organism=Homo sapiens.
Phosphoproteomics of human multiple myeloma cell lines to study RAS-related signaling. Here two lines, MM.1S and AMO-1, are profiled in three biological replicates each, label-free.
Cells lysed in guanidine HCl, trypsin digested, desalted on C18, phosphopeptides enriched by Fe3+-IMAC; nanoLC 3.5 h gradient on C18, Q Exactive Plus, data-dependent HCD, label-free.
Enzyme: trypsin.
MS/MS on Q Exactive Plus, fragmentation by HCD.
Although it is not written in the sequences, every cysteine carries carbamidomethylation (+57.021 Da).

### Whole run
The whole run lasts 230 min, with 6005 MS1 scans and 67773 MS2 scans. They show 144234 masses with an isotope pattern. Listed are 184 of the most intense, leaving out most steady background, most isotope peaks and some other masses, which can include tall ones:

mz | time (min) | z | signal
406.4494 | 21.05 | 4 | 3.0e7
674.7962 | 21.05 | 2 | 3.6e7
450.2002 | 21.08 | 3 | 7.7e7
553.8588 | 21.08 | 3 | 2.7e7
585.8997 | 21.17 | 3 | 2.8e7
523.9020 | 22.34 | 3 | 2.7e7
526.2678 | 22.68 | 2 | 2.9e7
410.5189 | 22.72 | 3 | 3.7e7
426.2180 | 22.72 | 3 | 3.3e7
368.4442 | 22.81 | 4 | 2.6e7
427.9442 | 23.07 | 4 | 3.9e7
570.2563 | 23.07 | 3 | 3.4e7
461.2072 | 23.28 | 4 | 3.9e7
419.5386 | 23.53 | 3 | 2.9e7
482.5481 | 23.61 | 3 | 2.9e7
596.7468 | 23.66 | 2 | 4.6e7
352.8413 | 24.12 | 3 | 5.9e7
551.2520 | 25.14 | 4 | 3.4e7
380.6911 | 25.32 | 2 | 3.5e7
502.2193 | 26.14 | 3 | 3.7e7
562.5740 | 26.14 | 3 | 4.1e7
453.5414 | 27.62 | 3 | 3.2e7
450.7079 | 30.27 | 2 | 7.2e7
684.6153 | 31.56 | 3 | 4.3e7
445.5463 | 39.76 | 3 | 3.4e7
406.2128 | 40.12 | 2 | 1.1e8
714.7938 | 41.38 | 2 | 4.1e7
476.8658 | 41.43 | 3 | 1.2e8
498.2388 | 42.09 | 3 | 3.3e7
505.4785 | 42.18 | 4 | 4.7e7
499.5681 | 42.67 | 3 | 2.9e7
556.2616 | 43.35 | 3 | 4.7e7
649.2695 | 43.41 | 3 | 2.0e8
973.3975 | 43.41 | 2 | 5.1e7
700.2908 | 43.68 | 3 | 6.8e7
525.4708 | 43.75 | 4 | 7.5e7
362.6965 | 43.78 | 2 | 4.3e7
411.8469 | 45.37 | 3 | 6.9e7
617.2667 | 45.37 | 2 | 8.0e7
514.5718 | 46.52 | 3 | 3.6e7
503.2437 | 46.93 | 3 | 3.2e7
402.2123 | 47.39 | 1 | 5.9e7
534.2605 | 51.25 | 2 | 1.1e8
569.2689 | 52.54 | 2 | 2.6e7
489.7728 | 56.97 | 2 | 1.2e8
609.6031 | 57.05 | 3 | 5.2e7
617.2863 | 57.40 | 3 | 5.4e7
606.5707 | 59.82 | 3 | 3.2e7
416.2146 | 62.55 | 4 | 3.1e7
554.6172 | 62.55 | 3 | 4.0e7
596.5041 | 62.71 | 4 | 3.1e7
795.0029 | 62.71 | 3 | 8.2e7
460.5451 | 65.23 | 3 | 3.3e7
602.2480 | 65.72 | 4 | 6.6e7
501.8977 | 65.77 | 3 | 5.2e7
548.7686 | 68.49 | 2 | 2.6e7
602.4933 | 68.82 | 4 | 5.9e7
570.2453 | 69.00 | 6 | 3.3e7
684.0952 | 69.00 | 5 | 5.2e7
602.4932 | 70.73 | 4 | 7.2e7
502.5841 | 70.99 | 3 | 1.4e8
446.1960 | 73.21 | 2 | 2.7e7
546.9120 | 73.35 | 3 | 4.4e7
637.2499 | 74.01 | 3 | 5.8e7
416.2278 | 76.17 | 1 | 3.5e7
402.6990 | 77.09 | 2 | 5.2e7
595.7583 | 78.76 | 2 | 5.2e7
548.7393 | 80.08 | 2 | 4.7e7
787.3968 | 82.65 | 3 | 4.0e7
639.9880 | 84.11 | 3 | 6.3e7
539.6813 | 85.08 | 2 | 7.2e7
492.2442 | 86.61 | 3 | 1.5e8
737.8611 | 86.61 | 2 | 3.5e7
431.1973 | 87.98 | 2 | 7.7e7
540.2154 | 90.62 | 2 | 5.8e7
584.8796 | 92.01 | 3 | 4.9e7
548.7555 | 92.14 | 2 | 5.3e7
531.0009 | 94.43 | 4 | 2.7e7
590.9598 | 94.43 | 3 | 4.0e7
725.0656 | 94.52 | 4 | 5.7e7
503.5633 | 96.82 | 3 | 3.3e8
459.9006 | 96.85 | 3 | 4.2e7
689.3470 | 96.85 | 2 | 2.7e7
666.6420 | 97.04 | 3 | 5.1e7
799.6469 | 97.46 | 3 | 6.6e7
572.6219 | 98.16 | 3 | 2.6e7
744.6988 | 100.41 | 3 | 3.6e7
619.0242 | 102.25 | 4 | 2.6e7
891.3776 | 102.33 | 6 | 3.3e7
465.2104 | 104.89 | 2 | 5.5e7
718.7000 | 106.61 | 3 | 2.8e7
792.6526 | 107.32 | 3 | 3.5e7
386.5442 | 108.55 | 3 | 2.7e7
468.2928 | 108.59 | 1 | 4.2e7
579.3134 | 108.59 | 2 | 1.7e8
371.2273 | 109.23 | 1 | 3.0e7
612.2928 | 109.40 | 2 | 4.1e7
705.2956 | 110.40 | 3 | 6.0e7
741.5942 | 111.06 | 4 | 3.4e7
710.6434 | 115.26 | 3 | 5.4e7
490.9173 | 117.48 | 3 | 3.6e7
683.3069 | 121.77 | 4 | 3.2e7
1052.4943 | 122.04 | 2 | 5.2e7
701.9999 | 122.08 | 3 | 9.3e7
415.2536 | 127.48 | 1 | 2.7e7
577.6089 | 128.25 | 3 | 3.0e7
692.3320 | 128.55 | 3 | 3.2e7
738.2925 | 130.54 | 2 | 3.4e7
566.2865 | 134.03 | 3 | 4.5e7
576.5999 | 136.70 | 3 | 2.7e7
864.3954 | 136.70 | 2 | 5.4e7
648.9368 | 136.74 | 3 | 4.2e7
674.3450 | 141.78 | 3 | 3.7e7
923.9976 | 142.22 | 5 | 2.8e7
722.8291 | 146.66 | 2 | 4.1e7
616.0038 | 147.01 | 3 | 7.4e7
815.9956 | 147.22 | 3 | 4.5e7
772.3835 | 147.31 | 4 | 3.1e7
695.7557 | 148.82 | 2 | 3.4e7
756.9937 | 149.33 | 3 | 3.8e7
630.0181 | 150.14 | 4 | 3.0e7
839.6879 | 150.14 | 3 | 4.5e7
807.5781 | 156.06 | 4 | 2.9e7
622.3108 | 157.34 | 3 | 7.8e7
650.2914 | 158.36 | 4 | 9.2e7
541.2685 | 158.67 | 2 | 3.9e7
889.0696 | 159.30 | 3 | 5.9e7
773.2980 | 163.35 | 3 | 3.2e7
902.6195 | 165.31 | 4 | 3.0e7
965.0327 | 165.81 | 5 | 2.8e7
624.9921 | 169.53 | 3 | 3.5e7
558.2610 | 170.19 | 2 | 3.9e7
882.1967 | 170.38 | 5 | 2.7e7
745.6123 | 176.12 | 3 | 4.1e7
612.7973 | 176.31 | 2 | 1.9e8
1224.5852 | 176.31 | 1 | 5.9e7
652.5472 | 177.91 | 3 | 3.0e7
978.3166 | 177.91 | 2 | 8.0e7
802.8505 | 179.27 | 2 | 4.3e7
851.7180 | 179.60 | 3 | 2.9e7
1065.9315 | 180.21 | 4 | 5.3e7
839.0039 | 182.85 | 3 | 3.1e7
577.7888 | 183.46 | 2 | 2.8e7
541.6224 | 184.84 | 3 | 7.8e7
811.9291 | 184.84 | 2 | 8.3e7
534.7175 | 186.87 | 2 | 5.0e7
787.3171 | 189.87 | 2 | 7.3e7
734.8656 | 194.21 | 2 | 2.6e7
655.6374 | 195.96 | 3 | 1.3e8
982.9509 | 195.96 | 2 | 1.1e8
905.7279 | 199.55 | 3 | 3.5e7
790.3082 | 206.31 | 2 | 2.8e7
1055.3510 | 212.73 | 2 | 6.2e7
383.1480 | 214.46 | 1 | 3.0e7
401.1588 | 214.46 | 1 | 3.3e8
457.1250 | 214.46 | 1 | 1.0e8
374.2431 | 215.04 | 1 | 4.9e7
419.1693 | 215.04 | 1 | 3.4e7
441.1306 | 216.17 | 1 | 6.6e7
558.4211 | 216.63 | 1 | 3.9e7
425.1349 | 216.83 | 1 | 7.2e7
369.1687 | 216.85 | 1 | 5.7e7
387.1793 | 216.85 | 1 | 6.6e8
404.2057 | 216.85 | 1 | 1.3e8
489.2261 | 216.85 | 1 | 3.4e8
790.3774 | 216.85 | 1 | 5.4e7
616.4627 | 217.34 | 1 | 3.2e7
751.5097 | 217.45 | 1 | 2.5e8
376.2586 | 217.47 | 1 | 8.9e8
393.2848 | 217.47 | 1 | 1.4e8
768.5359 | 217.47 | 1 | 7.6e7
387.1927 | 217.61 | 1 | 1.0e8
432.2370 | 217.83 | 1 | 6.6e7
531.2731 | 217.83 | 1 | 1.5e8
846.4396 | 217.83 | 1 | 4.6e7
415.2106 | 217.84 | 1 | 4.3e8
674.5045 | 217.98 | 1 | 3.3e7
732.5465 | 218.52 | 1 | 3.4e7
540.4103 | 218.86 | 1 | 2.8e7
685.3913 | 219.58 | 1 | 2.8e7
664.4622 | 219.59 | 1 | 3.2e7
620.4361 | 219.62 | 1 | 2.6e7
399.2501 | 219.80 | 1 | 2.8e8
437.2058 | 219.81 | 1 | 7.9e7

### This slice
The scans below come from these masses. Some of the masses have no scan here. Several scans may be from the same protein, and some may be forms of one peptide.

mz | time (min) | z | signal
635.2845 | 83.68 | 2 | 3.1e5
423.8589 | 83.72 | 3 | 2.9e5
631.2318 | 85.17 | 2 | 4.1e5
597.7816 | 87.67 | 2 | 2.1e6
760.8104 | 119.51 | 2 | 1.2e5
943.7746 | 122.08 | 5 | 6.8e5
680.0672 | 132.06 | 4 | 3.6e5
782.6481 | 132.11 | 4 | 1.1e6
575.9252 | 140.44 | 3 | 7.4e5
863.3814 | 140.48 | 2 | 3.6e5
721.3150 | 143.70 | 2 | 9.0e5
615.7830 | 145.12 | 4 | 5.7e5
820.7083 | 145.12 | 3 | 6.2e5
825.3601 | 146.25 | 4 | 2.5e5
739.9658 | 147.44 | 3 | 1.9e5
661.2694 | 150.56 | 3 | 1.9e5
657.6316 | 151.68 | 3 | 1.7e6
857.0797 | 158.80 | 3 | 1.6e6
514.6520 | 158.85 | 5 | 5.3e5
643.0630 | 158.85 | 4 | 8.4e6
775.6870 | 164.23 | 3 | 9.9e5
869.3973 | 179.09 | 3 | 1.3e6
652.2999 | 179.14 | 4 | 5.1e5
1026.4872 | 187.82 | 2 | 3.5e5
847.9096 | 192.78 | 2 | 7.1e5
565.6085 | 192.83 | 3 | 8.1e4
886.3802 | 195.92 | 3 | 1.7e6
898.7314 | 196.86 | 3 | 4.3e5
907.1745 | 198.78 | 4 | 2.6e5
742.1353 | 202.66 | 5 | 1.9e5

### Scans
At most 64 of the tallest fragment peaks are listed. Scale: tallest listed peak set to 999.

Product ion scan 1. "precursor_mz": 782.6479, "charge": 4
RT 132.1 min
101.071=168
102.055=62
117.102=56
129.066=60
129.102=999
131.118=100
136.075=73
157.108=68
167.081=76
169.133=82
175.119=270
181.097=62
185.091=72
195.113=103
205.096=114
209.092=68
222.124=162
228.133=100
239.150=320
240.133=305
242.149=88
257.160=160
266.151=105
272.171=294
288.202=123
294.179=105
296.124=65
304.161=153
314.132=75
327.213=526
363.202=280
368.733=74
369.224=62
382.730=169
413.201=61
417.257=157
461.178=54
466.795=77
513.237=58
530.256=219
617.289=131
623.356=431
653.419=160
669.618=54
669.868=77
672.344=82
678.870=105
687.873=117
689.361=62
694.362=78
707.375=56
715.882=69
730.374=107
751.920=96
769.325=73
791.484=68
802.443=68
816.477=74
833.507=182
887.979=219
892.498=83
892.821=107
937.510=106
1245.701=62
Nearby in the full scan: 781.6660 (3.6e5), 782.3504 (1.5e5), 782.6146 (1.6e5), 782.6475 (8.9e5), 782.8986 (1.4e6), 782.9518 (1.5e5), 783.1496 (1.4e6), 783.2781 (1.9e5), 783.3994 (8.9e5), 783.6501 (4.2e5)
Best match: KPGPSGPSES[Phospho]PKAASDIWKPVLSIDTEPR with an M+1 precursor, probability 25%; or KPGPSGPSESPKAASDIWKPVLS[Phospho]IDTEPR with an M+1 precursor, probability 15%; or KPGPSGPSESPKAAS[Phospho]DIWKPVLSIDTEPR with an M+1 precursor, probability 10%; or KPGPSGPS[Phospho]ESPKAASDIWKPVLSIDTEPR with an M+1 precursor, probability 5%
From: Chromosome alignment-maintaining phosphoprotein 1 (CHAMP1, Q96JM3), if the peptide is right
What each peak is under the best match: 175.119 -> y1, 272.171 -> y2, 617.289 -> y5, 730.374 -> y6, 157.108 -> y1-H2O, 266.151 -> b3-NH3, 363.202 -> b4-NH3, 102.055 -> imm. E

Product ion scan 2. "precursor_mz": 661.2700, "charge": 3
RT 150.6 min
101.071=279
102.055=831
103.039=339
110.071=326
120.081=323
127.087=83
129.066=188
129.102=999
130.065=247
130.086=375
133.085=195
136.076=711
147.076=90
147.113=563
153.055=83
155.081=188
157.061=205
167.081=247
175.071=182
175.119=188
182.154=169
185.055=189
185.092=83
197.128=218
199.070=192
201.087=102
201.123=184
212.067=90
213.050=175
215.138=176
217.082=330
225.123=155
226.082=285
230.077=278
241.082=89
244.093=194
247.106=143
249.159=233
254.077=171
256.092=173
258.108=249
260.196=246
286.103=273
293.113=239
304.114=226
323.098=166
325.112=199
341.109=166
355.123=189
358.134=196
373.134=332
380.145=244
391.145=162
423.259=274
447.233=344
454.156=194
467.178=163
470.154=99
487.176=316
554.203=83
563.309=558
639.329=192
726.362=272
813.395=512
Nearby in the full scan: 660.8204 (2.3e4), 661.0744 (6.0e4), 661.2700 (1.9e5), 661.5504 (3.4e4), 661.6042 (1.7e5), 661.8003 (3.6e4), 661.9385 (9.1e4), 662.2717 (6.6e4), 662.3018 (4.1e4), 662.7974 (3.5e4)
Best match: DNQESS[Phospho]DAELSSSEYIK, probability 65%; or DNQES[Phospho]SDAELSSSEYIK, probability 35%
From: Chromosome alignment-maintaining phosphoprotein 1 (CHAMP1, Q96JM3)
What each peak is under the best match: 147.113 -> y1, 260.196 -> y2, 423.259 -> y3, 639.329 -> y5, 726.362 -> y6, 813.395 -> y7, 230.077 -> b2, 358.134 -> b3, 487.176 -> b4, 129.102 -> y1-H2O, 130.086 -> y1-NH3, 212.067 -> b2-H2O, 213.050 -> b2-NH3, 341.109 -> b3-NH3, 470.154 -> b4-NH3, 286.103 -> SSE-H2O internal, 304.114 -> SSE internal, 380.145 -> SEY internal, 391.145 -> SSSE internal, 467.178 -> SSEY internal, 101.071 -> imm. Q, 102.055 -> imm. E, 136.076 -> imm. Y

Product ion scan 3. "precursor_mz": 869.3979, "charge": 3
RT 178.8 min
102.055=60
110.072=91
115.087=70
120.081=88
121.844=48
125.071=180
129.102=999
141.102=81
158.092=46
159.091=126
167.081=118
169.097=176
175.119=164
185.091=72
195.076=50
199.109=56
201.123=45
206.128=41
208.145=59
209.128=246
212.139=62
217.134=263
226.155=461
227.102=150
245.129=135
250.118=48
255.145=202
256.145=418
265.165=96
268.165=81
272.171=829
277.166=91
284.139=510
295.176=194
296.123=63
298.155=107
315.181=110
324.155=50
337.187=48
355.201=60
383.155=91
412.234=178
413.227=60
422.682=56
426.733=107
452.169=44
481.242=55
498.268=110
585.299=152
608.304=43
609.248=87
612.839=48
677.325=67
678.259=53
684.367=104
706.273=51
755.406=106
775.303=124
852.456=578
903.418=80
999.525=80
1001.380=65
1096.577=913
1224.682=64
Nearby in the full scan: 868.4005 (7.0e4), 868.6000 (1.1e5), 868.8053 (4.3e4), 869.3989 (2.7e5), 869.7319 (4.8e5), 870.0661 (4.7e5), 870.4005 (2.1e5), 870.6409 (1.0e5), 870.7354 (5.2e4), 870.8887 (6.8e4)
Best match: KPS[Phospho]PSES[Phospho]PEPWKPFPAVSPEPR, probability 95%
From: Chromosome alignment-maintaining phosphoprotein 1 (CHAMP1, Q96JM3)
What each peak is: 175.119 -> y1, 272.171 -> y2, 498.268 -> y4, 585.299 -> y5, 684.367 -> y6, 755.406 -> y7, 852.456 -> y8, 426.733 -> y8^2, 999.525 -> y9, 1096.577 -> y10, 1224.682 -> y11, 612.839 -> y11^2, 226.155 -> b2, 706.273 -> b6, 158.092 -> y1-NH3, 255.145 -> y2-NH3, 481.242 -> y4-NH3, 208.145 -> b2-H2O, 209.128 -> b2-NH3, 295.176 -> b3-H3PO4, 608.304 -> b6-H3PO4, 775.303 -> b7-H3PO4, 141.102 -> PA-CO internal, 167.081 -> PS-H2O internal, 169.097 -> PA internal, 185.091 -> PS internal, 199.109 -> PE-CO internal, 217.134 -> PF-CO internal, 227.102 -> PE internal, 245.129 -> PF internal, 256.145 -> PW-CO internal, 268.165 -> PAV internal, 284.139 -> PW internal, 315.181 -> WK internal, 324.155 -> PEP internal, 412.234 -> PWK internal, 102.055 -> imm. E, 120.081 -> imm. F, 159.091 -> imm. W

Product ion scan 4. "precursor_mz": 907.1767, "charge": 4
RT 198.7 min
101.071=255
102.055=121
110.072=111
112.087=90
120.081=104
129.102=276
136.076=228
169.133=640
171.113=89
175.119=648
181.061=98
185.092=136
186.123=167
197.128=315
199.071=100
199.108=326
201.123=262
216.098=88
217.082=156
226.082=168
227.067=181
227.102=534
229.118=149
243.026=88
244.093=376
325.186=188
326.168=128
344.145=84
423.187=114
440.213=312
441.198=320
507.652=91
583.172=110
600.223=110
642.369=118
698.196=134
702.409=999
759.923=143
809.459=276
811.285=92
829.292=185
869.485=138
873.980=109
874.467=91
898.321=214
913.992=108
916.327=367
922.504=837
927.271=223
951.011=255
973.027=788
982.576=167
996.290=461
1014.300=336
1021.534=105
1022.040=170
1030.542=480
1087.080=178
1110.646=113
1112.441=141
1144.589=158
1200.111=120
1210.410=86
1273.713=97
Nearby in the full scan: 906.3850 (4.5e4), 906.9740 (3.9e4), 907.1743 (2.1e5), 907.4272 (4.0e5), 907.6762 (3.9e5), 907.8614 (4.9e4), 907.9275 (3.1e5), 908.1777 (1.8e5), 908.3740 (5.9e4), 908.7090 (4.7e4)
Best match: KGS[Phospho]DDDGGDSPVQDIDTPEVDLYQLQVNTLRR, probability 99%
From: Histone deacetylase complex subunit SAP30 (SAP30, O75446)
What each peak is: 175.119 -> y1, 702.409 -> y11^2, 759.923 -> y12^2, 809.459 -> y13^2, 873.980 -> y14^2, 922.504 -> y15^2, 973.027 -> y16^2, 1030.542 -> y17^2, 1087.080 -> y18^2, 1144.589 -> y19^2, 186.123 -> b2, 583.172 -> b5, 698.196 -> b6, 927.271 -> b9, 1014.300 -> b10, 507.652 -> b10^2, 1210.410 -> b12, 642.369 -> y5-NH3, 869.485 -> y7-NH3, 982.576 -> y8-NH3, 1110.646 -> y9-NH3, 1273.713 -> y10-NH3, 913.992 -> y15-NH3^2, 1021.534 -> y17-H2O^2, 1022.040 -> y17-NH3^2, 1200.111 -> y20-NH3^2, 600.223 -> b6-H3PO4, 829.292 -> b9-H3PO4, 916.327 -> b10-H3PO4, 996.290 -> b10-H2O, 1112.441 -> b12-H3PO4, 169.133 -> PV-CO internal, 171.113 -> TP-CO internal, 185.092 -> SP internal, 197.128 -> PV internal, 199.071 -> DT-H2O internal, 199.108 -> TP internal, 201.123 -> DI-CO internal, 216.098 -> NT internal, 217.082 -> DT internal, 227.102 -> PE internal, 229.118 -> DI internal, 244.093 -> QD internal, 325.186 -> PVQ internal, 326.168 -> PEV internal, 344.145 -> DID internal, 440.213 -> PVQD internal, 441.198 -> PEVD internal, 101.071 -> imm. Q, 102.055 -> imm. E, 112.087 -> imm. R-NH3, 136.076 -> imm. Y

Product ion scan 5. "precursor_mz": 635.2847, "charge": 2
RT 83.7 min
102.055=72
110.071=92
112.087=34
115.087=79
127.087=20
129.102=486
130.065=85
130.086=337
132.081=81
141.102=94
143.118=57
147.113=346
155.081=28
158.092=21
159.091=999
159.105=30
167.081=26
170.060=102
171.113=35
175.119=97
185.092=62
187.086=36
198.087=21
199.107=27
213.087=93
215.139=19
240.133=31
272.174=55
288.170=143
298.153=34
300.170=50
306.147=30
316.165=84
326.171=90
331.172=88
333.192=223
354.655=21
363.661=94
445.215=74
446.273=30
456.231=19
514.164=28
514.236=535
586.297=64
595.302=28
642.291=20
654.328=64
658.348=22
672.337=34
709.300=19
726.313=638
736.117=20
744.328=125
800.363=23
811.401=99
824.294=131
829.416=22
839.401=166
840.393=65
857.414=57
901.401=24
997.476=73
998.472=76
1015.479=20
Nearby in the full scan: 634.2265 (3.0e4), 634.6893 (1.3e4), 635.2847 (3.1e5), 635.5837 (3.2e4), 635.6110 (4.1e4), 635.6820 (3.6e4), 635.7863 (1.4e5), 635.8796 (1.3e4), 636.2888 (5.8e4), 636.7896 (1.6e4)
Best match: SSRGGS[Phospho]PDLWK, probability 99%
From: Chromosome alignment-maintaining phosphoprotein 1 (CHAMP1, Q96JM3)
What each peak is: 147.113 -> y1, 333.192 -> y2, 446.273 -> y3, 658.348 -> y5, 331.172 -> b3, 445.215 -> b5, 824.294 -> b8, 129.102 -> y1-H2O, 130.086 -> y1-NH3, 316.165 -> y2-NH3, 514.236 -> b6-H3PO4, 306.147 -> b7-H3PO4^2, 726.313 -> b8-H3PO4, 363.661 -> b8-H3PO4^2, 839.401 -> b9-H3PO4, 586.297 -> prec-H3PO4^2, 185.092 -> PD-CO internal, 213.087 -> PD internal, 272.174 -> LW-CO internal, 300.170 -> LW internal, 326.171 -> PDL internal, 112.087 -> imm. R-NH3, 159.091 -> imm. W

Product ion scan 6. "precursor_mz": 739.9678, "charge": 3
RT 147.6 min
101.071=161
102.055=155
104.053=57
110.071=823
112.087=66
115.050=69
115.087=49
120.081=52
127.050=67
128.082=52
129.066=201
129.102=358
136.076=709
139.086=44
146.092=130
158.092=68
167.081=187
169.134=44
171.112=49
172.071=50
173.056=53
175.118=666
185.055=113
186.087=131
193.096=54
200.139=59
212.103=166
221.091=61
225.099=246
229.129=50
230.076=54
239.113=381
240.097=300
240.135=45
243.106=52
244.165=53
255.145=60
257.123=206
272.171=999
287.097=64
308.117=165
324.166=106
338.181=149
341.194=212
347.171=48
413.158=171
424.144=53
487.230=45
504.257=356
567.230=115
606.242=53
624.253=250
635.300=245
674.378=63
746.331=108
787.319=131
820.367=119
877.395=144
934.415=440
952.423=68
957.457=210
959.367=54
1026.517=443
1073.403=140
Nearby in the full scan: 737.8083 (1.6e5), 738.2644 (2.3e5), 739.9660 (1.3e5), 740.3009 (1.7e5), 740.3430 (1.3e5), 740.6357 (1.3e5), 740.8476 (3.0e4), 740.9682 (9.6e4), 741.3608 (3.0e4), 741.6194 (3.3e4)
Best match: HSMGPGGYGDNLGGGQMYS[Phospho]PR, probability 99%
From: Pre-B-cell leukemia transcription factor 2 (PBX2, P40425)
What each peak is: 175.118 -> y1, 272.171 -> y2, 225.099 -> b2, 413.158 -> b4, 567.230 -> b6, 624.253 -> b7, 787.319 -> b8, 959.367 -> b10, 1073.403 -> b11, 158.092 -> y1-NH3, 255.145 -> y2-NH3, 341.194 -> y3-H3PO4, 504.257 -> y4-H3PO4, 635.300 -> y5-H3PO4, 820.367 -> y7-H3PO4, 877.395 -> y8-H3PO4, 934.415 -> y9-H3PO4, 606.242 -> b7-H2O, 115.050 -> GG internal, 171.112 -> LG internal, 172.071 -> GGG internal, 173.056 -> GD internal, 186.087 -> GQ internal, 193.096 -> GY-CO internal, 212.103 -> GPG internal, 221.091 -> GY internal, 230.076 -> DN internal, 243.106 -> GGQ internal, 287.097 -> GDN internal, 101.071 -> imm. Q, 104.053 -> imm. M, 110.071 -> imm. H, 112.087 -> imm. R-NH3, 136.076 -> imm. Y

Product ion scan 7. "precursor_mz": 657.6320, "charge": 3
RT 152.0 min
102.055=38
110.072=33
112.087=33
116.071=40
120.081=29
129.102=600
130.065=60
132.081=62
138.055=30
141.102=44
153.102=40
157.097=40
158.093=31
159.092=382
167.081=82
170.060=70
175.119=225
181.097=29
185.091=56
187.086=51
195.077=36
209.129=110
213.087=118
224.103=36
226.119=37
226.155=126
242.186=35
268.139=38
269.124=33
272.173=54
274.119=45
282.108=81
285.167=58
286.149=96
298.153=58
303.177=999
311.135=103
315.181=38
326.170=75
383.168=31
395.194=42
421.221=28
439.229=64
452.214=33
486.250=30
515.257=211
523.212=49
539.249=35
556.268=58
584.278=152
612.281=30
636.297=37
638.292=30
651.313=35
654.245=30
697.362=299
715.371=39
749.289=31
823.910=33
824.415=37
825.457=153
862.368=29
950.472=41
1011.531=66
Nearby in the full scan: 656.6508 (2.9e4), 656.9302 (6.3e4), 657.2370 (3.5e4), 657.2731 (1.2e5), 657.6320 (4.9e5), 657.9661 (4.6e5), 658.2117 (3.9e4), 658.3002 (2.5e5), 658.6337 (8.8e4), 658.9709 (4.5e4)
Best match: KPSGS[Phospho]PDLWKLS[Phospho]PDQR, probability 70%; or KPS[Phospho]GSPDLWKLS[Phospho]PDQR, probability 25%
From: Chromosome alignment-maintaining phosphoprotein 1 (CHAMP1, Q96JM3)
What each peak is under the best match: 175.119 -> y1, 303.177 -> y2, 515.257 -> y4, 226.155 -> b2, 157.097 -> b3^2, 749.289 -> b7, 862.368 -> b8, 158.093 -> y1-NH3, 285.167 -> y2-H2O, 286.149 -> y2-NH3, 584.278 -> y5-H3PO4, 697.362 -> y6-H3PO4, 825.457 -> y7-H3PO4, 1011.531 -> y8-H3PO4, 209.129 -> b2-NH3, 439.229 -> b5-H3PO4, 651.313 -> b7-H3PO4, 950.472 -> b9-H3PO4, 167.081 -> PS-H2O internal, 185.091 -> PS internal, 213.087 -> PD internal, 242.186 -> KL internal, 315.181 -> WK internal, 326.170 -> PDL internal, 112.087 -> imm. R-NH3, 159.092 -> imm. W

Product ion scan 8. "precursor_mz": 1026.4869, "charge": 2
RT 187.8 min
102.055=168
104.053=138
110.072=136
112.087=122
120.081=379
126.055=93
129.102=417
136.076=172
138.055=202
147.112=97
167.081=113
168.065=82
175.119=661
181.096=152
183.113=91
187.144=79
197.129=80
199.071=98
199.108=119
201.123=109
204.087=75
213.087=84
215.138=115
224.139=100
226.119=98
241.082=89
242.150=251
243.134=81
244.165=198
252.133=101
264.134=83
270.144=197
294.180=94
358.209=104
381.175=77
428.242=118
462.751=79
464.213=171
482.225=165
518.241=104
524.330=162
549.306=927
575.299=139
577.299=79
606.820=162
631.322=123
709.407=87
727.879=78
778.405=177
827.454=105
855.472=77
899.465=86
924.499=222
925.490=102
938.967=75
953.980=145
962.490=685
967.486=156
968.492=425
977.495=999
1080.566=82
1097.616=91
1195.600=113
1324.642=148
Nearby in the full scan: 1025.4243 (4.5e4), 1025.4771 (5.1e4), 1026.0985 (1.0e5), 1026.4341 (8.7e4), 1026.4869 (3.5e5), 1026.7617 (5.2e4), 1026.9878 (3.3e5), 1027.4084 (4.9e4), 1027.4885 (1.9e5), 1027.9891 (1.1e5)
Best match: SS[Phospho]LETLEDIEENAPLRR, probability 55%; or S[Phospho]SLETLEDIEENAPLRR, probability 45%
From: CDK5 and ABL1 enzyme substrate 1 (CABLES1, Q8TDN4)
What each peak is under the best match: 175.119 -> y1, 855.472 -> y7, 1097.616 -> y9, 549.306 -> y9^2, 606.820 -> y10^2, 727.879 -> y12^2, 778.405 -> y13^2, 899.465 -> y15^2, 524.330 -> y4-NH3, 709.407 -> y6-NH3, 967.486 -> y8-NH3, 1080.566 -> y9-NH3, 1195.600 -> y10-NH3, 1324.642 -> y11-NH3, 270.144 -> b3-H3PO4, 977.495 -> prec-H3PO4^2, 102.055 -> imm. E, 112.087 -> imm. R-NH3

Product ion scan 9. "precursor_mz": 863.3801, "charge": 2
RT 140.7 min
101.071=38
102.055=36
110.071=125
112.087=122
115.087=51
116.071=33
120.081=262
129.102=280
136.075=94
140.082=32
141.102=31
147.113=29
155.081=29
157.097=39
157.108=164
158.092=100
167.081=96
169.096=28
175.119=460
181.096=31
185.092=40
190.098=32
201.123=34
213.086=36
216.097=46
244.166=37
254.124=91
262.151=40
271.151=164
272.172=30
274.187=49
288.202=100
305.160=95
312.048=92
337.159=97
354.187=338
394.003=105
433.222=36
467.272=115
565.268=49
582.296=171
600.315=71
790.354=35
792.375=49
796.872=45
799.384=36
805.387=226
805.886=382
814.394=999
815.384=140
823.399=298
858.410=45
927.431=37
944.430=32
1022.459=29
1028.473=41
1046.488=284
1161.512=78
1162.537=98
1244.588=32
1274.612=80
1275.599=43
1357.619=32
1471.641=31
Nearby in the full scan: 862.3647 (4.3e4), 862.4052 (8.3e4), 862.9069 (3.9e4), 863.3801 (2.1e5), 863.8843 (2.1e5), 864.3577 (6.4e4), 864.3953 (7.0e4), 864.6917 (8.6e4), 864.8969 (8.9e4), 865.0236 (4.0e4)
Best match: RNT[Phospho]IDSTSSFSQFR, probability 99%
From: CDK5 and ABL1 enzyme substrate 1 (CABLES1, Q8TDN4)
What each peak is: 175.119 -> y1, 858.410 -> y7, 1046.488 -> y9, 1161.512 -> y10, 271.151 -> b2, 157.108 -> y1-H2O, 158.092 -> y1-NH3, 305.160 -> y2-NH3, 433.222 -> y3-NH3, 1028.473 -> y9-H2O, 254.124 -> b2-NH3, 354.187 -> b3-H3PO4, 467.272 -> b4-H3PO4, 582.296 -> b5-H3PO4, 814.394 -> prec-H3PO4^2, 216.097 -> SQ internal, 101.071 -> imm. Q, 112.087 -> imm. R-NH3, 120.081 -> imm. F

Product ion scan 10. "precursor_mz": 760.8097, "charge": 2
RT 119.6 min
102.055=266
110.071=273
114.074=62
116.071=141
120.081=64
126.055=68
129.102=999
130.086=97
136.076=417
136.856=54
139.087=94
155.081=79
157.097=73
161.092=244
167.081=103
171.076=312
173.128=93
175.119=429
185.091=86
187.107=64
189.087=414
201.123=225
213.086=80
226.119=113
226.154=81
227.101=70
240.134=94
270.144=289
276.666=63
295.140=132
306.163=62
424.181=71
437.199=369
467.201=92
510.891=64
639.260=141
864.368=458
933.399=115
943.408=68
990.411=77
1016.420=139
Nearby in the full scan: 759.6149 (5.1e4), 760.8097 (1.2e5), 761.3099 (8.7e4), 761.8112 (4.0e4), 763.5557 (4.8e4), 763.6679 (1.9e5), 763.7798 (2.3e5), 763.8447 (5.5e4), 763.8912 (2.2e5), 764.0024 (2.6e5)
Best match: TSVTTS[Phospho]PQSDMMR, probability 95%
From: Germinal-center associated nuclear protein (MCM3AP, O60318)
What each peak is: 175.119 -> y1, 306.163 -> y2, 437.199 -> y3, 639.260 -> y5, 864.368 -> y7, 189.087 -> b2, 467.201 -> y8-H3PO4^2, 171.076 -> b2-H2O, 270.144 -> b3-H2O, 161.092 -> a2, 173.128 -> VT-CO internal, 187.107 -> SV internal, 201.123 -> VT internal, 226.119 -> PQ internal

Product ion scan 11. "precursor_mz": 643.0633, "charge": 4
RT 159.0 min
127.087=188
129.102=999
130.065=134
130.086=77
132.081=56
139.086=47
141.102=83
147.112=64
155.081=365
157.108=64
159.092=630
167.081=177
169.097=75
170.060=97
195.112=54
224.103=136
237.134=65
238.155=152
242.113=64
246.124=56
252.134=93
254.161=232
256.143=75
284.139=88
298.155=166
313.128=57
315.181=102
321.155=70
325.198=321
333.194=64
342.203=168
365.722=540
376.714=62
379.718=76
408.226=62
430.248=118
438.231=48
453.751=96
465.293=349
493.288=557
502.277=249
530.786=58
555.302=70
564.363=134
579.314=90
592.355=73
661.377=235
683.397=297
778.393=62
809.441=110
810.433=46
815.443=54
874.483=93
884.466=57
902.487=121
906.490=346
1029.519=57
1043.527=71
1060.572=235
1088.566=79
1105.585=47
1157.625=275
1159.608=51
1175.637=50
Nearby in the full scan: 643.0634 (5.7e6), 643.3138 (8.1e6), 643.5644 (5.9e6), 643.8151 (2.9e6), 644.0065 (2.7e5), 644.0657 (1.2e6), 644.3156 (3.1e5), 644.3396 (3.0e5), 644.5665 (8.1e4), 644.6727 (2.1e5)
Best match: RPAPAVS[Phospho]PGSWKPGPPGS[Phospho]PRPWK, probability 98%
From: Chromosome alignment-maintaining phosphoprotein 1 (CHAMP1, Q96JM3)
What each peak is: 147.112 -> y1, 333.194 -> y2, 430.248 -> y3, 683.397 -> y5, 342.203 -> y5^2, 284.139 -> y6^3, 254.161 -> b2, 325.198 -> b3, 493.288 -> b5, 592.355 -> b6, 129.102 -> y1-H2O, 130.086 -> y1-NH3, 315.181 -> y2-H2O, 376.714 -> y6-H3PO4^2, 809.441 -> y7-H3PO4, 906.490 -> y8-H3PO4, 453.751 -> y8-H3PO4^2, 502.277 -> y9-H3PO4^2, 1060.572 -> y10-H3PO4, 530.786 -> y10-H3PO4^2, 1157.625 -> y11-H3PO4, 579.314 -> y11-H3PO4^2, 237.134 -> b2-NH3, 661.377 -> b7-H3PO4, 379.718 -> b8-H3PO4^2, 815.443 -> b9-H3PO4, 408.226 -> b9-H3PO4^2, 902.487 -> b10-H3PO4, 1088.566 -> b11-H3PO4, 465.293 -> a5, 564.363 -> a6, 127.087 -> PG-CO internal, 141.102 -> PA-CO internal, 155.081 -> PG internal, 169.097 -> PA internal, 195.112 -> PP internal, 224.103 -> PGS-H2O internal, 242.113 -> PGS internal, 252.134 -> PGP internal, 159.092 -> imm. W

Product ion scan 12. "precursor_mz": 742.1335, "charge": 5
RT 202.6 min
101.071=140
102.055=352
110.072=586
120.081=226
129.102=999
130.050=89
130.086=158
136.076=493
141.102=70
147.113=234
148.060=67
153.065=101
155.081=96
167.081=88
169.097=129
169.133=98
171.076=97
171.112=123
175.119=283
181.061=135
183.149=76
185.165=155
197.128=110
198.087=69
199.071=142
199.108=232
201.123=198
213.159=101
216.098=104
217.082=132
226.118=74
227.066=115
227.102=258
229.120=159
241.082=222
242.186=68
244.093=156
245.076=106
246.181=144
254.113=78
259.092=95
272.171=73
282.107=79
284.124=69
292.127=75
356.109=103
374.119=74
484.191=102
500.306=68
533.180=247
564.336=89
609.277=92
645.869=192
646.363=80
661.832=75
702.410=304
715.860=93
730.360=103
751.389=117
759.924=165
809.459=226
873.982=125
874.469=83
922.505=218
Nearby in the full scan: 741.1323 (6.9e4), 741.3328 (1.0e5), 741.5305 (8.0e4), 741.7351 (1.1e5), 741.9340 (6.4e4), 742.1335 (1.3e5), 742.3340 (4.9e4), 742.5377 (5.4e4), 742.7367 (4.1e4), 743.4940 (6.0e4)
Best match: KGS[Phospho]DDDGGDS[Phospho]PVQDIDTPEVDLYQLQVNTLRR with an M+1 precursor, probability 40%; or KGSDDDGGDS[Phospho]PVQDIDT[Phospho]PEVDLYQLQVNTLRR with an M+1 precursor, probability 30%; or KGS[Phospho]DDDGGDSPVQDIDT[Phospho]PEVDLYQLQVNTLRR with an M+1 precursor, probability 15%
From: Histone deacetylase complex subunit SAP30 (SAP30, O75446)
What each peak is under the best match: 175.119 -> y1, 500.306 -> y8^2, 564.336 -> y9^2, 645.869 -> y10^2, 702.410 -> y11^2, 759.924 -> y12^2, 809.459 -> y13^2, 873.982 -> y14^2, 922.505 -> y15^2, 169.097 -> b2-NH3, 101.071 -> imm. Q, 102.055 -> imm. E, 136.076 -> imm. Y

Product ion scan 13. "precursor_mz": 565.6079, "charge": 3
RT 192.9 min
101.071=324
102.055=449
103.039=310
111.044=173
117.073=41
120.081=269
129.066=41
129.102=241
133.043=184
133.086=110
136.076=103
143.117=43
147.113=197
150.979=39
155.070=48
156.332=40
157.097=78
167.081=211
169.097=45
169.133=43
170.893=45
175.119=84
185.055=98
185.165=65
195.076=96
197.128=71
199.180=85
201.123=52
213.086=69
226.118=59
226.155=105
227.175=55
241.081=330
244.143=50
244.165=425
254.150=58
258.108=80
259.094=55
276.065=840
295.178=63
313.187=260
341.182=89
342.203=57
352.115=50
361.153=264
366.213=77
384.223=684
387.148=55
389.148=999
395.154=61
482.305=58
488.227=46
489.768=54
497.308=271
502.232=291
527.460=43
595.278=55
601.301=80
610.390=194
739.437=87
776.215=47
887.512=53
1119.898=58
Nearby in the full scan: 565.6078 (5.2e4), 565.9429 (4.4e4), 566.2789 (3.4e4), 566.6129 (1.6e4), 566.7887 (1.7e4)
Best match: CDILVQEELLAS[Phospho]PK, probability 99%
From: Chromosome alignment-maintaining phosphoprotein 1 (CHAMP1, Q96JM3)
What each peak is: 147.113 -> y1, 244.165 -> y2, 595.278 -> y5, 276.065 -> b2, 389.148 -> b3, 502.232 -> b4, 601.301 -> b5, 129.102 -> y1-H2O, 226.155 -> y2-H2O, 313.187 -> y3-H3PO4, 157.097 -> y3-H3PO4^2, 384.223 -> y4-H3PO4, 497.308 -> y5-H3PO4, 610.390 -> y6-H3PO4, 739.437 -> y7-H3PO4, 133.043 -> a1, 361.153 -> a3, 199.180 -> IL-CO internal, 227.175 -> IL internal, 241.081 -> EE-H2O internal, 258.108 -> QE internal, 259.094 -> EE internal, 342.203 -> DIL internal, 387.148 -> QEE internal, 101.071 -> imm. Q, 102.055 -> imm. E

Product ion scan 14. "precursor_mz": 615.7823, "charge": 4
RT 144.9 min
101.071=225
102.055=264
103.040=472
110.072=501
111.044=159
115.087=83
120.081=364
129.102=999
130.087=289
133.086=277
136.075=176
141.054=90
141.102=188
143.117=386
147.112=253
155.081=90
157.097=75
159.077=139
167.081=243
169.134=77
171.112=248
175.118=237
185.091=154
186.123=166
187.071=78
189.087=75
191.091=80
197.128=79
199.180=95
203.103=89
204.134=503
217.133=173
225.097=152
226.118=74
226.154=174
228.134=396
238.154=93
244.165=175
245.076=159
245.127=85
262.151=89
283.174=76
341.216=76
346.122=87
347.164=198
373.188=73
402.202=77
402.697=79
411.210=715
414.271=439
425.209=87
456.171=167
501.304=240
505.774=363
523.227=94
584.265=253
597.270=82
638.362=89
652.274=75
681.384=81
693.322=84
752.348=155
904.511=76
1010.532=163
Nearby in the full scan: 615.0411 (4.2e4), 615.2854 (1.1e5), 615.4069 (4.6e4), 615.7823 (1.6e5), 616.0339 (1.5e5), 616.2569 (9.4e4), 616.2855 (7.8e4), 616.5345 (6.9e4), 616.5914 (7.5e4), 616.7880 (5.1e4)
Best match: KPGDGEVS[Phospho]PSTEDAPFQHSPLGK, probability 95%
From: Germinal-center associated nuclear protein (MCM3AP, O60318)
What each peak is: 147.112 -> y1, 204.134 -> y2, 414.271 -> y4, 501.304 -> y5, 638.362 -> y6, 1010.532 -> y9, 505.774 -> y9^2, 226.154 -> b2, 283.174 -> b3, 584.265 -> b6, 129.102 -> y1-H2O, 130.087 -> y1-NH3, 186.123 -> y2-H2O, 133.086 -> b3-H2O^2, 191.091 -> b4-NH3^2, 752.348 -> b8-H3PO4, 425.209 -> b9-H3PO4^2, 346.122 -> TED internal, 373.188 -> PFQ internal, 456.171 -> PGDGE internal, 101.071 -> imm. Q, 102.055 -> imm. E, 110.072 -> imm. H, 120.081 -> imm. F

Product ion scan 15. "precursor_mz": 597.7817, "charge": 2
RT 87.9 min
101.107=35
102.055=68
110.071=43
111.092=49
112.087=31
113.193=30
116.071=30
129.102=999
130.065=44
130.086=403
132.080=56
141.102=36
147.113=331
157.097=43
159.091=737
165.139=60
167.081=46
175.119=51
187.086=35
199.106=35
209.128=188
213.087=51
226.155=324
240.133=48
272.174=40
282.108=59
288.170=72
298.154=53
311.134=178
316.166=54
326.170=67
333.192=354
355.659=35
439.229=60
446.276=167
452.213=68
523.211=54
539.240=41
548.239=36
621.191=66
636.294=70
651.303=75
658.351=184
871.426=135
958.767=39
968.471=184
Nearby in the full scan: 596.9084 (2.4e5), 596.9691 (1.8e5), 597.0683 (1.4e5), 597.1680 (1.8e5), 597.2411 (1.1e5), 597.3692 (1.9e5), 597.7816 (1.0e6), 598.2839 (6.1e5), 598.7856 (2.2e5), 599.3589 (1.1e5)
Best match: KPSGS[Phospho]PDLWK, probability 60%; or KPS[Phospho]GSPDLWK, probability 35%
From: Chromosome alignment-maintaining phosphoprotein 1 (CHAMP1, Q96JM3)
What each peak is under the best match: 147.113 -> y1, 333.192 -> y2, 446.276 -> y3, 658.351 -> y5, 226.155 -> b2, 129.102 -> y1-H2O, 130.086 -> y1-NH3, 316.166 -> y2-NH3, 871.426 -> y8-H3PO4, 209.128 -> b2-NH3, 439.229 -> b5-H3PO4, 651.303 -> b7-H3PO4, 101.107 -> a1, 213.087 -> PD internal, 326.170 -> PDL internal, 621.191 -> PSGS[Phospho]PD internal, 159.091 -> imm. W

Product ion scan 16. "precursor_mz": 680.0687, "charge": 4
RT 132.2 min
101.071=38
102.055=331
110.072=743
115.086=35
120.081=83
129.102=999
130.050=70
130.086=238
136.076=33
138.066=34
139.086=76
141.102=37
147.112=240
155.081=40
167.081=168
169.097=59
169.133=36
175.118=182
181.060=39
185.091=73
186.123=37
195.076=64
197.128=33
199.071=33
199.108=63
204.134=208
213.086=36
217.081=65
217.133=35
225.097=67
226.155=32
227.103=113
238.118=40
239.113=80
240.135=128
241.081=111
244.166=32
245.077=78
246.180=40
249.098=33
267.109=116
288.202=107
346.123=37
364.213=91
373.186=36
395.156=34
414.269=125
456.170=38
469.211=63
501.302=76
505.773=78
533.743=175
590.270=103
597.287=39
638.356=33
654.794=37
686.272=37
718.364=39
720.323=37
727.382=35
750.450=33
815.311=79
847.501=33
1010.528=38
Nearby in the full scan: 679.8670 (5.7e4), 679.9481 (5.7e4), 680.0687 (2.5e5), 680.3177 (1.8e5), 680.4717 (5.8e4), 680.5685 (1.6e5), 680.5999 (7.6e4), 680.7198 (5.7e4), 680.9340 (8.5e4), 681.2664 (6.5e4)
Relative to scan 14, the neutral mass is about 257.15 Da heavier. Shared peaks include that scan's y1, y2, y4, y5, y6 and y9^2.
Best match: EKKPGDGEVS[Phospho]PSTEDAPFQHSPLGK, probability 75%; or EKKPGDGEVSPS[Phospho]TEDAPFQHSPLGK, probability 10%
From: Germinal-center associated nuclear protein (MCM3AP, O60318)
What each peak is under the best match: 147.112 -> y1, 204.134 -> y2, 414.269 -> y4, 501.302 -> y5, 638.356 -> y6, 505.773 -> y9^2, 129.102 -> y1-H2O, 130.086 -> y1-NH3, 186.123 -> y2-H2O, 240.135 -> b2-H2O, 597.287 -> b12-H3PO4^2, 102.055 -> a1, 346.123 -> TED internal, 373.186 -> PFQ internal, 456.170 -> PGDGE internal, 101.071 -> imm. Q, 110.072 -> imm. H, 120.081 -> imm. F

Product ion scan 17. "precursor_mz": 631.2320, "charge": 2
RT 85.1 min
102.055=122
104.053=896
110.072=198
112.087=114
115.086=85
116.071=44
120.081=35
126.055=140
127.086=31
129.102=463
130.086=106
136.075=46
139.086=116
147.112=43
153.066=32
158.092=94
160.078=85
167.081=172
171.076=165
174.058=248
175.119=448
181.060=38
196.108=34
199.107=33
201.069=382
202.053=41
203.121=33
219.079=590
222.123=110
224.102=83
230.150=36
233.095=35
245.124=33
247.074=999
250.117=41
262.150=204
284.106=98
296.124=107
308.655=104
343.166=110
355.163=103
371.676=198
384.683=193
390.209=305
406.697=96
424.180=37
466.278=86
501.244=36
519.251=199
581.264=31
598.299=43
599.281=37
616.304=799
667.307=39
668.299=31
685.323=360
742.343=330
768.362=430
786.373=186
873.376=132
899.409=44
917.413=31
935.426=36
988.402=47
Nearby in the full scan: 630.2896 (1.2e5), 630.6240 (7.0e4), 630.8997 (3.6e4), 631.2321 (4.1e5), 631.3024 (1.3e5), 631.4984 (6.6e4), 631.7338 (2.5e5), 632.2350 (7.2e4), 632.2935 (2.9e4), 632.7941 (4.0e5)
Best match: MDMTS[Phospho]PEQSR, probability 99%
From: Chromosome alignment-maintaining phosphoprotein 1 (CHAMP1, Q96JM3)
What each peak is: 175.119 -> y1, 262.150 -> y2, 390.209 -> y3, 519.251 -> y4, 616.304 -> y5, 308.655 -> y5^2, 247.074 -> b2, 158.092 -> y1-NH3, 245.124 -> y2-NH3, 501.244 -> y4-H2O, 598.299 -> y5-H2O, 599.281 -> y5-NH3, 685.323 -> y6-H3PO4, 343.166 -> y6-H3PO4^2, 786.373 -> y7-H3PO4, 917.413 -> y8-H3PO4, 219.079 -> a2, 233.095 -> MT internal, 355.163 -> PEQ internal, 102.055 -> imm. E, 104.053 -> imm. M, 112.087 -> imm. R-NH3

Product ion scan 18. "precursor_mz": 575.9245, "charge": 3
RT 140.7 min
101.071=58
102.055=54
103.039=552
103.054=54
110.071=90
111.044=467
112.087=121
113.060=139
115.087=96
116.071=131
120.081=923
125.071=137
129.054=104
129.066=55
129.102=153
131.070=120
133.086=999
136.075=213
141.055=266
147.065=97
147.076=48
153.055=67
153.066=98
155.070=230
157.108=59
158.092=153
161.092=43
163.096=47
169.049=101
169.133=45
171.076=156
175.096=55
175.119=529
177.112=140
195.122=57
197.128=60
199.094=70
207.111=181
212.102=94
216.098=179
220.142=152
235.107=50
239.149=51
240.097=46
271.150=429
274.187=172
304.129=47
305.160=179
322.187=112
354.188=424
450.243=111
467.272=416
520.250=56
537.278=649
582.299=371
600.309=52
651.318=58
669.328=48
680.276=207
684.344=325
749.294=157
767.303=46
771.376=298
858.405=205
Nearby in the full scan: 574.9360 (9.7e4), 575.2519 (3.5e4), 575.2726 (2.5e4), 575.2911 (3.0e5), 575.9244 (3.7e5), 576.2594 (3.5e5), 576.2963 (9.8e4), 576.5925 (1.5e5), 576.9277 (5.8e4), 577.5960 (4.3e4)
Same neutral mass as scan 9, in a different charge state and at about the same time. The peaks in common include scan 9's b2, y1 and y7.
Best match: RNT[Phospho]IDSTSSFSQFR, probability 99%
From: CDK5 and ABL1 enzyme substrate 1 (CABLES1, Q8TDN4)
What each peak is: 175.119 -> y1, 322.187 -> y2, 450.243 -> y3, 537.278 -> y4, 684.344 -> y5, 771.376 -> y6, 858.405 -> y7, 271.150 -> b2, 680.276 -> b5, 767.303 -> b6, 157.108 -> y1-H2O, 158.092 -> y1-NH3, 305.160 -> y2-NH3, 520.250 -> y4-NH3, 354.188 -> b3-H3PO4, 467.272 -> b4-H3PO4, 582.299 -> b5-H3PO4, 669.328 -> b6-H3PO4, 749.294 -> b6-H2O, 207.111 -> SF-CO internal, 216.098 -> SQ internal, 235.107 -> SF internal, 101.071 -> imm. Q, 112.087 -> imm. R-NH3, 120.081 -> imm. F

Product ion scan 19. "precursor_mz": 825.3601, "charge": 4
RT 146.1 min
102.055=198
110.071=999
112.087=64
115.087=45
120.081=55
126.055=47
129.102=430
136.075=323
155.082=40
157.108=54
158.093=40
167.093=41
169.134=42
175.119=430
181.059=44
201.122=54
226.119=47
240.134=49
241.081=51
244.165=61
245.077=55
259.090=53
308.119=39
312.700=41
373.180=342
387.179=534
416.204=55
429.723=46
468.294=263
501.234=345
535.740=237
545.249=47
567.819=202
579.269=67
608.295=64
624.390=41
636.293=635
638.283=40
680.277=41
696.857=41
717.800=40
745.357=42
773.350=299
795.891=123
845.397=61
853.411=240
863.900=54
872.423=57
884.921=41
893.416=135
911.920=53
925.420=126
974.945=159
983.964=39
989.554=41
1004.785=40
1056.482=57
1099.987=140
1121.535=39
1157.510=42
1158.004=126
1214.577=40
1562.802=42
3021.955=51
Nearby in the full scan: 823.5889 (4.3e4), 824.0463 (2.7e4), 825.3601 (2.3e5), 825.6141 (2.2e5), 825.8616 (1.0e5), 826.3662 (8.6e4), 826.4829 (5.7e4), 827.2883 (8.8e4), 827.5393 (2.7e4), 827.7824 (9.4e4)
Best match: RGMAYGHIDSYGADDS[Phospho]EEEGAGPVERPPVR with an M+1 precursor, probability 99%
From: E3 ubiquitin-protein ligase Praja-1 (PJA1, Q8NG27)
What each peak is: 175.119 -> y1, 468.294 -> y4, 624.390 -> y5, 312.700 -> y5^2, 567.819 -> y11^2, 696.857 -> y13^2, 416.204 -> b4, 579.269 -> b5, 636.293 -> b6, 773.350 -> b7, 387.179 -> b7^2, 501.234 -> b9^2, 157.108 -> y1-H2O, 158.093 -> y1-NH3, 989.554 -> y9-NH3, 795.891 -> y15-H3PO4^2, 853.411 -> y16-H3PO4^2, 974.945 -> y19-H3PO4^2, 1056.482 -> y20-H3PO4^2, 1099.987 -> y21-H3PO4^2, 1157.510 -> y22-H3PO4^2, 535.740 -> b10-H2O^2, 608.295 -> a6, 745.357 -> a7, 155.082 -> GP internal, 226.119 -> AGP internal, 241.081 -> EE-H2O internal, 259.090 -> EE internal, 102.055 -> imm. E, 110.071 -> imm. H, 112.087 -> imm. R-NH3, 136.075 -> imm. Y, 1158.004 -> y22-H3PO4^2 M+1

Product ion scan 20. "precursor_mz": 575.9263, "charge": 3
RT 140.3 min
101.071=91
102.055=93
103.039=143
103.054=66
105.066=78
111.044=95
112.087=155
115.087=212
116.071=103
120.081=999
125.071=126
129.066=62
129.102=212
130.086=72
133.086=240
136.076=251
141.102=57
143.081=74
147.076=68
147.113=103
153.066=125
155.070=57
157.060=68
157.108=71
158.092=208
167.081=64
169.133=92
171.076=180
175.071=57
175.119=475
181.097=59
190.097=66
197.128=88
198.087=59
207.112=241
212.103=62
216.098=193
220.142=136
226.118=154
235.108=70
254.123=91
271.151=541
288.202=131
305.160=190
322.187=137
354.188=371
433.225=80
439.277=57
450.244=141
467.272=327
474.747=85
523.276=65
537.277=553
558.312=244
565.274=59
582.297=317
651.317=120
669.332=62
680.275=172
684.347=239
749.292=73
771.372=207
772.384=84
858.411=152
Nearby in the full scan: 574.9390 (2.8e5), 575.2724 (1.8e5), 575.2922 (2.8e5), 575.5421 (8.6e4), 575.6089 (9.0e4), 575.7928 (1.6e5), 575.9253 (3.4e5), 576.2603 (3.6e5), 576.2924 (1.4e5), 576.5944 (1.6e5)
Same precursor as scan 18 and at about the same time. Recurring here: scan 18's b5, y1, y2, y3, y4, y5, y6 and y7.
Best match: RNT[Phospho]IDSTSSFSQFR, probability 99%
From: CDK5 and ABL1 enzyme substrate 1 (CABLES1, Q8TDN4)
What each peak is: 175.119 -> y1, 322.187 -> y2, 450.244 -> y3, 537.277 -> y4, 684.347 -> y5, 771.372 -> y6, 858.411 -> y7, 271.151 -> b2, 680.275 -> b5, 157.108 -> y1-H2O, 158.092 -> y1-NH3, 305.160 -> y2-NH3, 254.123 -> b2-NH3, 354.188 -> b3-H3PO4, 467.272 -> b4-H3PO4, 582.297 -> b5-H3PO4, 669.332 -> b6-H3PO4, 749.292 -> b6-H2O, 147.076 -> SS-CO internal, 157.060 -> SS-H2O internal, 175.071 -> SS internal, 198.087 -> SQ-H2O internal, 207.112 -> SF-CO internal, 216.098 -> SQ internal, 235.108 -> SF internal, 101.071 -> imm. Q, 112.087 -> imm. R-NH3, 120.081 -> imm. F

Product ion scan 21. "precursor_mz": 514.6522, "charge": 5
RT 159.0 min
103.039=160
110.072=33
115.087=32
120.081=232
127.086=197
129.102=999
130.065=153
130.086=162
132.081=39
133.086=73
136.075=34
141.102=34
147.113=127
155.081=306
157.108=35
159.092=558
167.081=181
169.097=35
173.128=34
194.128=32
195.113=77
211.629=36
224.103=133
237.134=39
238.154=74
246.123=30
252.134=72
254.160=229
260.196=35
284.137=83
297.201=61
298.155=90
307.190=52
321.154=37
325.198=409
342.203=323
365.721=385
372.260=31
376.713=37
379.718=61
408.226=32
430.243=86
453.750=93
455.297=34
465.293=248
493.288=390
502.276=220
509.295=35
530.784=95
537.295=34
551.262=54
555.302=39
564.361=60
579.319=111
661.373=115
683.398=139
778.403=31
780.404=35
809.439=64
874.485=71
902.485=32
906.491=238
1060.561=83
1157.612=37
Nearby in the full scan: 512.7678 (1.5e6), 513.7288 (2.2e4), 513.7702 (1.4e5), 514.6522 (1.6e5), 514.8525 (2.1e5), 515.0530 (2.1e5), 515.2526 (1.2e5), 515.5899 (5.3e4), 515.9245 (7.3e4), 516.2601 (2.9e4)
The same neutral mass as scan 11, in a different charge state and at about the same time. The peaks in common include that scan's b2, b3, b5, y1, y3, y5, y5^2 and y6^3.
Best match: RPAPAVS[Phospho]PGSWKPGPPGS[Phospho]PRPWK, probability 98%
From: Chromosome alignment-maintaining phosphoprotein 1 (CHAMP1, Q96JM3)
What each peak is: 147.113 -> y1, 430.243 -> y3, 683.398 -> y5, 342.203 -> y5^2, 284.137 -> y6^3, 551.262 -> y9^2, 254.160 -> b2, 325.198 -> b3, 211.629 -> b4^2, 493.288 -> b5, 129.102 -> y1-H2O, 130.086 -> y1-NH3, 376.713 -> y6-H3PO4^2, 809.439 -> y7-H3PO4, 906.491 -> y8-H3PO4, 453.750 -> y8-H3PO4^2, 502.276 -> y9-H3PO4^2, 1060.561 -> y10-H3PO4, 530.784 -> y10-H3PO4^2, 1157.612 -> y11-H3PO4, 579.319 -> y11-H3PO4^2, 237.134 -> b2-NH3, 307.190 -> b3-H2O, 661.373 -> b7-H3PO4, 379.718 -> b8-H3PO4^2, 408.226 -> b9-H3PO4^2, 902.485 -> b10-H3PO4, 297.201 -> a3, 465.293 -> a5, 127.086 -> PG-CO internal, 141.102 -> PA-CO internal, 155.081 -> PG internal, 169.097 -> PA internal, 195.113 -> PP internal, 252.134 -> PGP internal, 537.295 -> PRPW internal, 159.092 -> imm. W

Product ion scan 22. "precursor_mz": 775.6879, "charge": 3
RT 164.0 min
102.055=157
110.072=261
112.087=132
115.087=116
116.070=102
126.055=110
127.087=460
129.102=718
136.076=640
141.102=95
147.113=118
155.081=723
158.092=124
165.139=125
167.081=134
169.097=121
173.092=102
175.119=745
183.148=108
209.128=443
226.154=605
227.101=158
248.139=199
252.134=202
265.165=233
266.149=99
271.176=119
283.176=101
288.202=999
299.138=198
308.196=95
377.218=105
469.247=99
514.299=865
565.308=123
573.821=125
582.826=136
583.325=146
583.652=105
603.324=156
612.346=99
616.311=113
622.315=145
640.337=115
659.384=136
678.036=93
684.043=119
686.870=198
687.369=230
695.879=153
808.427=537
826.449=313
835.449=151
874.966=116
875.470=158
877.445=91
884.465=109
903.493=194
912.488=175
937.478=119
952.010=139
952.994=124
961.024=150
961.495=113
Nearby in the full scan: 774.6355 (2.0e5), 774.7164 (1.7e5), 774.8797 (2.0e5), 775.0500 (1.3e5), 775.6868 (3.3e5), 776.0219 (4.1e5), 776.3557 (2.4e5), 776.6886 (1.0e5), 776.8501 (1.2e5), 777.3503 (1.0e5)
Best match: unidentified

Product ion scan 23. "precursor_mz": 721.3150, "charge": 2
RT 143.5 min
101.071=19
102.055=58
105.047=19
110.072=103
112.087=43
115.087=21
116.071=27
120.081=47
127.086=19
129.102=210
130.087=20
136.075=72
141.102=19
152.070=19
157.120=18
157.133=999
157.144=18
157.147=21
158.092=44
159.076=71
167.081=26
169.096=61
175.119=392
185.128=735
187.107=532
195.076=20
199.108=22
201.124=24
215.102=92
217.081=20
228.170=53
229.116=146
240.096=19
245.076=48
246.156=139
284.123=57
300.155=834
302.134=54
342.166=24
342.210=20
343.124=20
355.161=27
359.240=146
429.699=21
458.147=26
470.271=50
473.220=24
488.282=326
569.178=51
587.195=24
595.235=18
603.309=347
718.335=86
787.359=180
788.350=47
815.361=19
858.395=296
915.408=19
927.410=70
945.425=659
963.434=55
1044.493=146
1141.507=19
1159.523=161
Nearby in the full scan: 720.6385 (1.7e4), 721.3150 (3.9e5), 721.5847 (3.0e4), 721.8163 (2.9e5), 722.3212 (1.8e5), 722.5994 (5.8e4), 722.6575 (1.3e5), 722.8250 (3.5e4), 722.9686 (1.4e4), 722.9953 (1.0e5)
Best match: ALDVSAS[Phospho]DDEIAR, probability 98%
From: Acylamino-acid-releasing enzyme (APEH, P13798)
What each peak is: 175.119 -> y1, 246.156 -> y2, 359.240 -> y3, 488.282 -> y4, 603.309 -> y5, 718.335 -> y6, 185.128 -> b2, 300.155 -> b3, 158.092 -> y1-NH3, 342.210 -> y3-NH3, 470.271 -> y4-H2O, 787.359 -> y7-H3PO4, 858.395 -> y8-H3PO4, 429.699 -> y8-H3PO4^2, 945.425 -> y9-H3PO4, 473.220 -> y9-H3PO4^2, 1044.493 -> y10-H3PO4, 1159.523 -> y11-H3PO4, 157.133 -> a2, 159.076 -> SA internal, 169.096 -> VS-H2O internal, 187.107 -> VS internal, 201.124 -> LD-CO internal, 215.102 -> DV internal, 217.081 -> DE-CO internal, 229.116 -> LD internal, 245.076 -> DE internal, 284.123 -> DVS-H2O internal, 302.134 -> DVS internal, 102.055 -> imm. E, 112.087 -> imm. R-NH3

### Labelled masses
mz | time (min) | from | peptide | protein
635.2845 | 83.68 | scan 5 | SSRGGS[Phospho]PDLWK | CHAMP1
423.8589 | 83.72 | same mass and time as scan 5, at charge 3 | SSRGGS[Phospho]PDLWK | CHAMP1
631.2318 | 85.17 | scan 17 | MDMTS[Phospho]PEQSR | CHAMP1
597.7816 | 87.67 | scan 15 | KPSGS[Phospho]PDLWK (site uncertain) | CHAMP1
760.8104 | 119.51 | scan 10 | TSVTTS[Phospho]PQSDMMR | MCM3AP
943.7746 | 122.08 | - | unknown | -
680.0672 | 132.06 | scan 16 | EKKPGDGEVS[Phospho]PSTEDAPFQHSPLGK (site uncertain) | MCM3AP
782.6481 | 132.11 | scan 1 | KPGPSGPSES[Phospho]PKAASDIWKPVLSIDTEPR with an M+1 precursor (only a guess) | CHAMP1, if the peptide is right
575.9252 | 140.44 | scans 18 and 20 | RNT[Phospho]IDSTSSFSQFR | CABLES1
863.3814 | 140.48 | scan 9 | RNT[Phospho]IDSTSSFSQFR | CABLES1
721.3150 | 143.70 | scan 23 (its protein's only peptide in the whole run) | ALDVSAS[Phospho]DDEIAR | APEH (rests on one peptide)
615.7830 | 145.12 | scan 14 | KPGDGEVS[Phospho]PSTEDAPFQHSPLGK | MCM3AP
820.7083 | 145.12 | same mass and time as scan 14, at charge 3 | KPGDGEVS[Phospho]PSTEDAPFQHSPLGK | MCM3AP
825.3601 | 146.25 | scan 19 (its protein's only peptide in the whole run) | RGMAYGHIDSYGADDS[Phospho]EEEGAGPVERPPVR with an M+1 precursor | PJA1 (rests on one peptide)
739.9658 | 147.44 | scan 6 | HSMGPGGYGDNLGGGQMYS[Phospho]PR | PBX2
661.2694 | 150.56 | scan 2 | DNQESS[Phospho]DAELSSSEYIK (site uncertain) | CHAMP1
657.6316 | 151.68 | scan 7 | KPSGS[Phospho]PDLWKLS[Phospho]PDQR (site uncertain) | CHAMP1
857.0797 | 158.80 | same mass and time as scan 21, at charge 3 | RPAPAVS[Phospho]PGSWKPGPPGS[Phospho]PRPWK | CHAMP1
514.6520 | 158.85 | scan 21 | RPAPAVS[Phospho]PGSWKPGPPGS[Phospho]PRPWK | CHAMP1
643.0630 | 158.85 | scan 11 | RPAPAVS[Phospho]PGSWKPGPPGS[Phospho]PRPWK | CHAMP1
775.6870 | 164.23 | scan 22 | unknown | -
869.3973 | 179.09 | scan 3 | KPS[Phospho]PSES[Phospho]PEPWKPFPAVSPEPR | CHAMP1
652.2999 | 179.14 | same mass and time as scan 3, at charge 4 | KPS[Phospho]PSES[Phospho]PEPWKPFPAVSPEPR | CHAMP1
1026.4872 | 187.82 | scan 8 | SS[Phospho]LETLEDIEENAPLRR (site uncertain) | CABLES1
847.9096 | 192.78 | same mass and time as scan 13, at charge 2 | CDILVQEELLAS[Phospho]PK | CHAMP1
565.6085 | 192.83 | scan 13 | CDILVQEELLAS[Phospho]PK | CHAMP1
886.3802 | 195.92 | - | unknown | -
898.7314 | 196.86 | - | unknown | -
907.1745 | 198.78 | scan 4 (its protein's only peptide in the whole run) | KGS[Phospho]DDDGGDSPVQDIDTPEVDLYQLQVNTLRR | SAP30 (rests on one peptide)
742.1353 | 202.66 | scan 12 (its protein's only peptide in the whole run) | KGS[Phospho]DDDGGDS[Phospho]PVQDIDTPEVDLYQLQVNTLRR with an M+1 precursor (site uncertain) | SAP30 (rests on one peptide)

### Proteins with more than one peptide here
- Scans 2, 3, 5, 7, 11, 13, 15, 17 and 21: 8 peptides of Chromosome alignment-maintaining phosphoprotein 1 (CHAMP1, Q96JM3). These scans cover residues 280-324, 441-456, 471-481, 592-605, 622-638 and 671-680 of its 812 residues. Scan 1 may belong here too.
- Scans 8, 9, 18 and 20: 2 peptides of CDK5 and ABL1 enzyme substrate 1 (CABLES1, Q8TDN4). These scans cover residues 290-306 and 413-426 of its 633 residues.
- Scans 10, 14 and 16: 3 peptides of Germinal-center associated nuclear protein (MCM3AP, O60318). These scans cover residues 518-542 and 1921-1933 of its 1980 residues.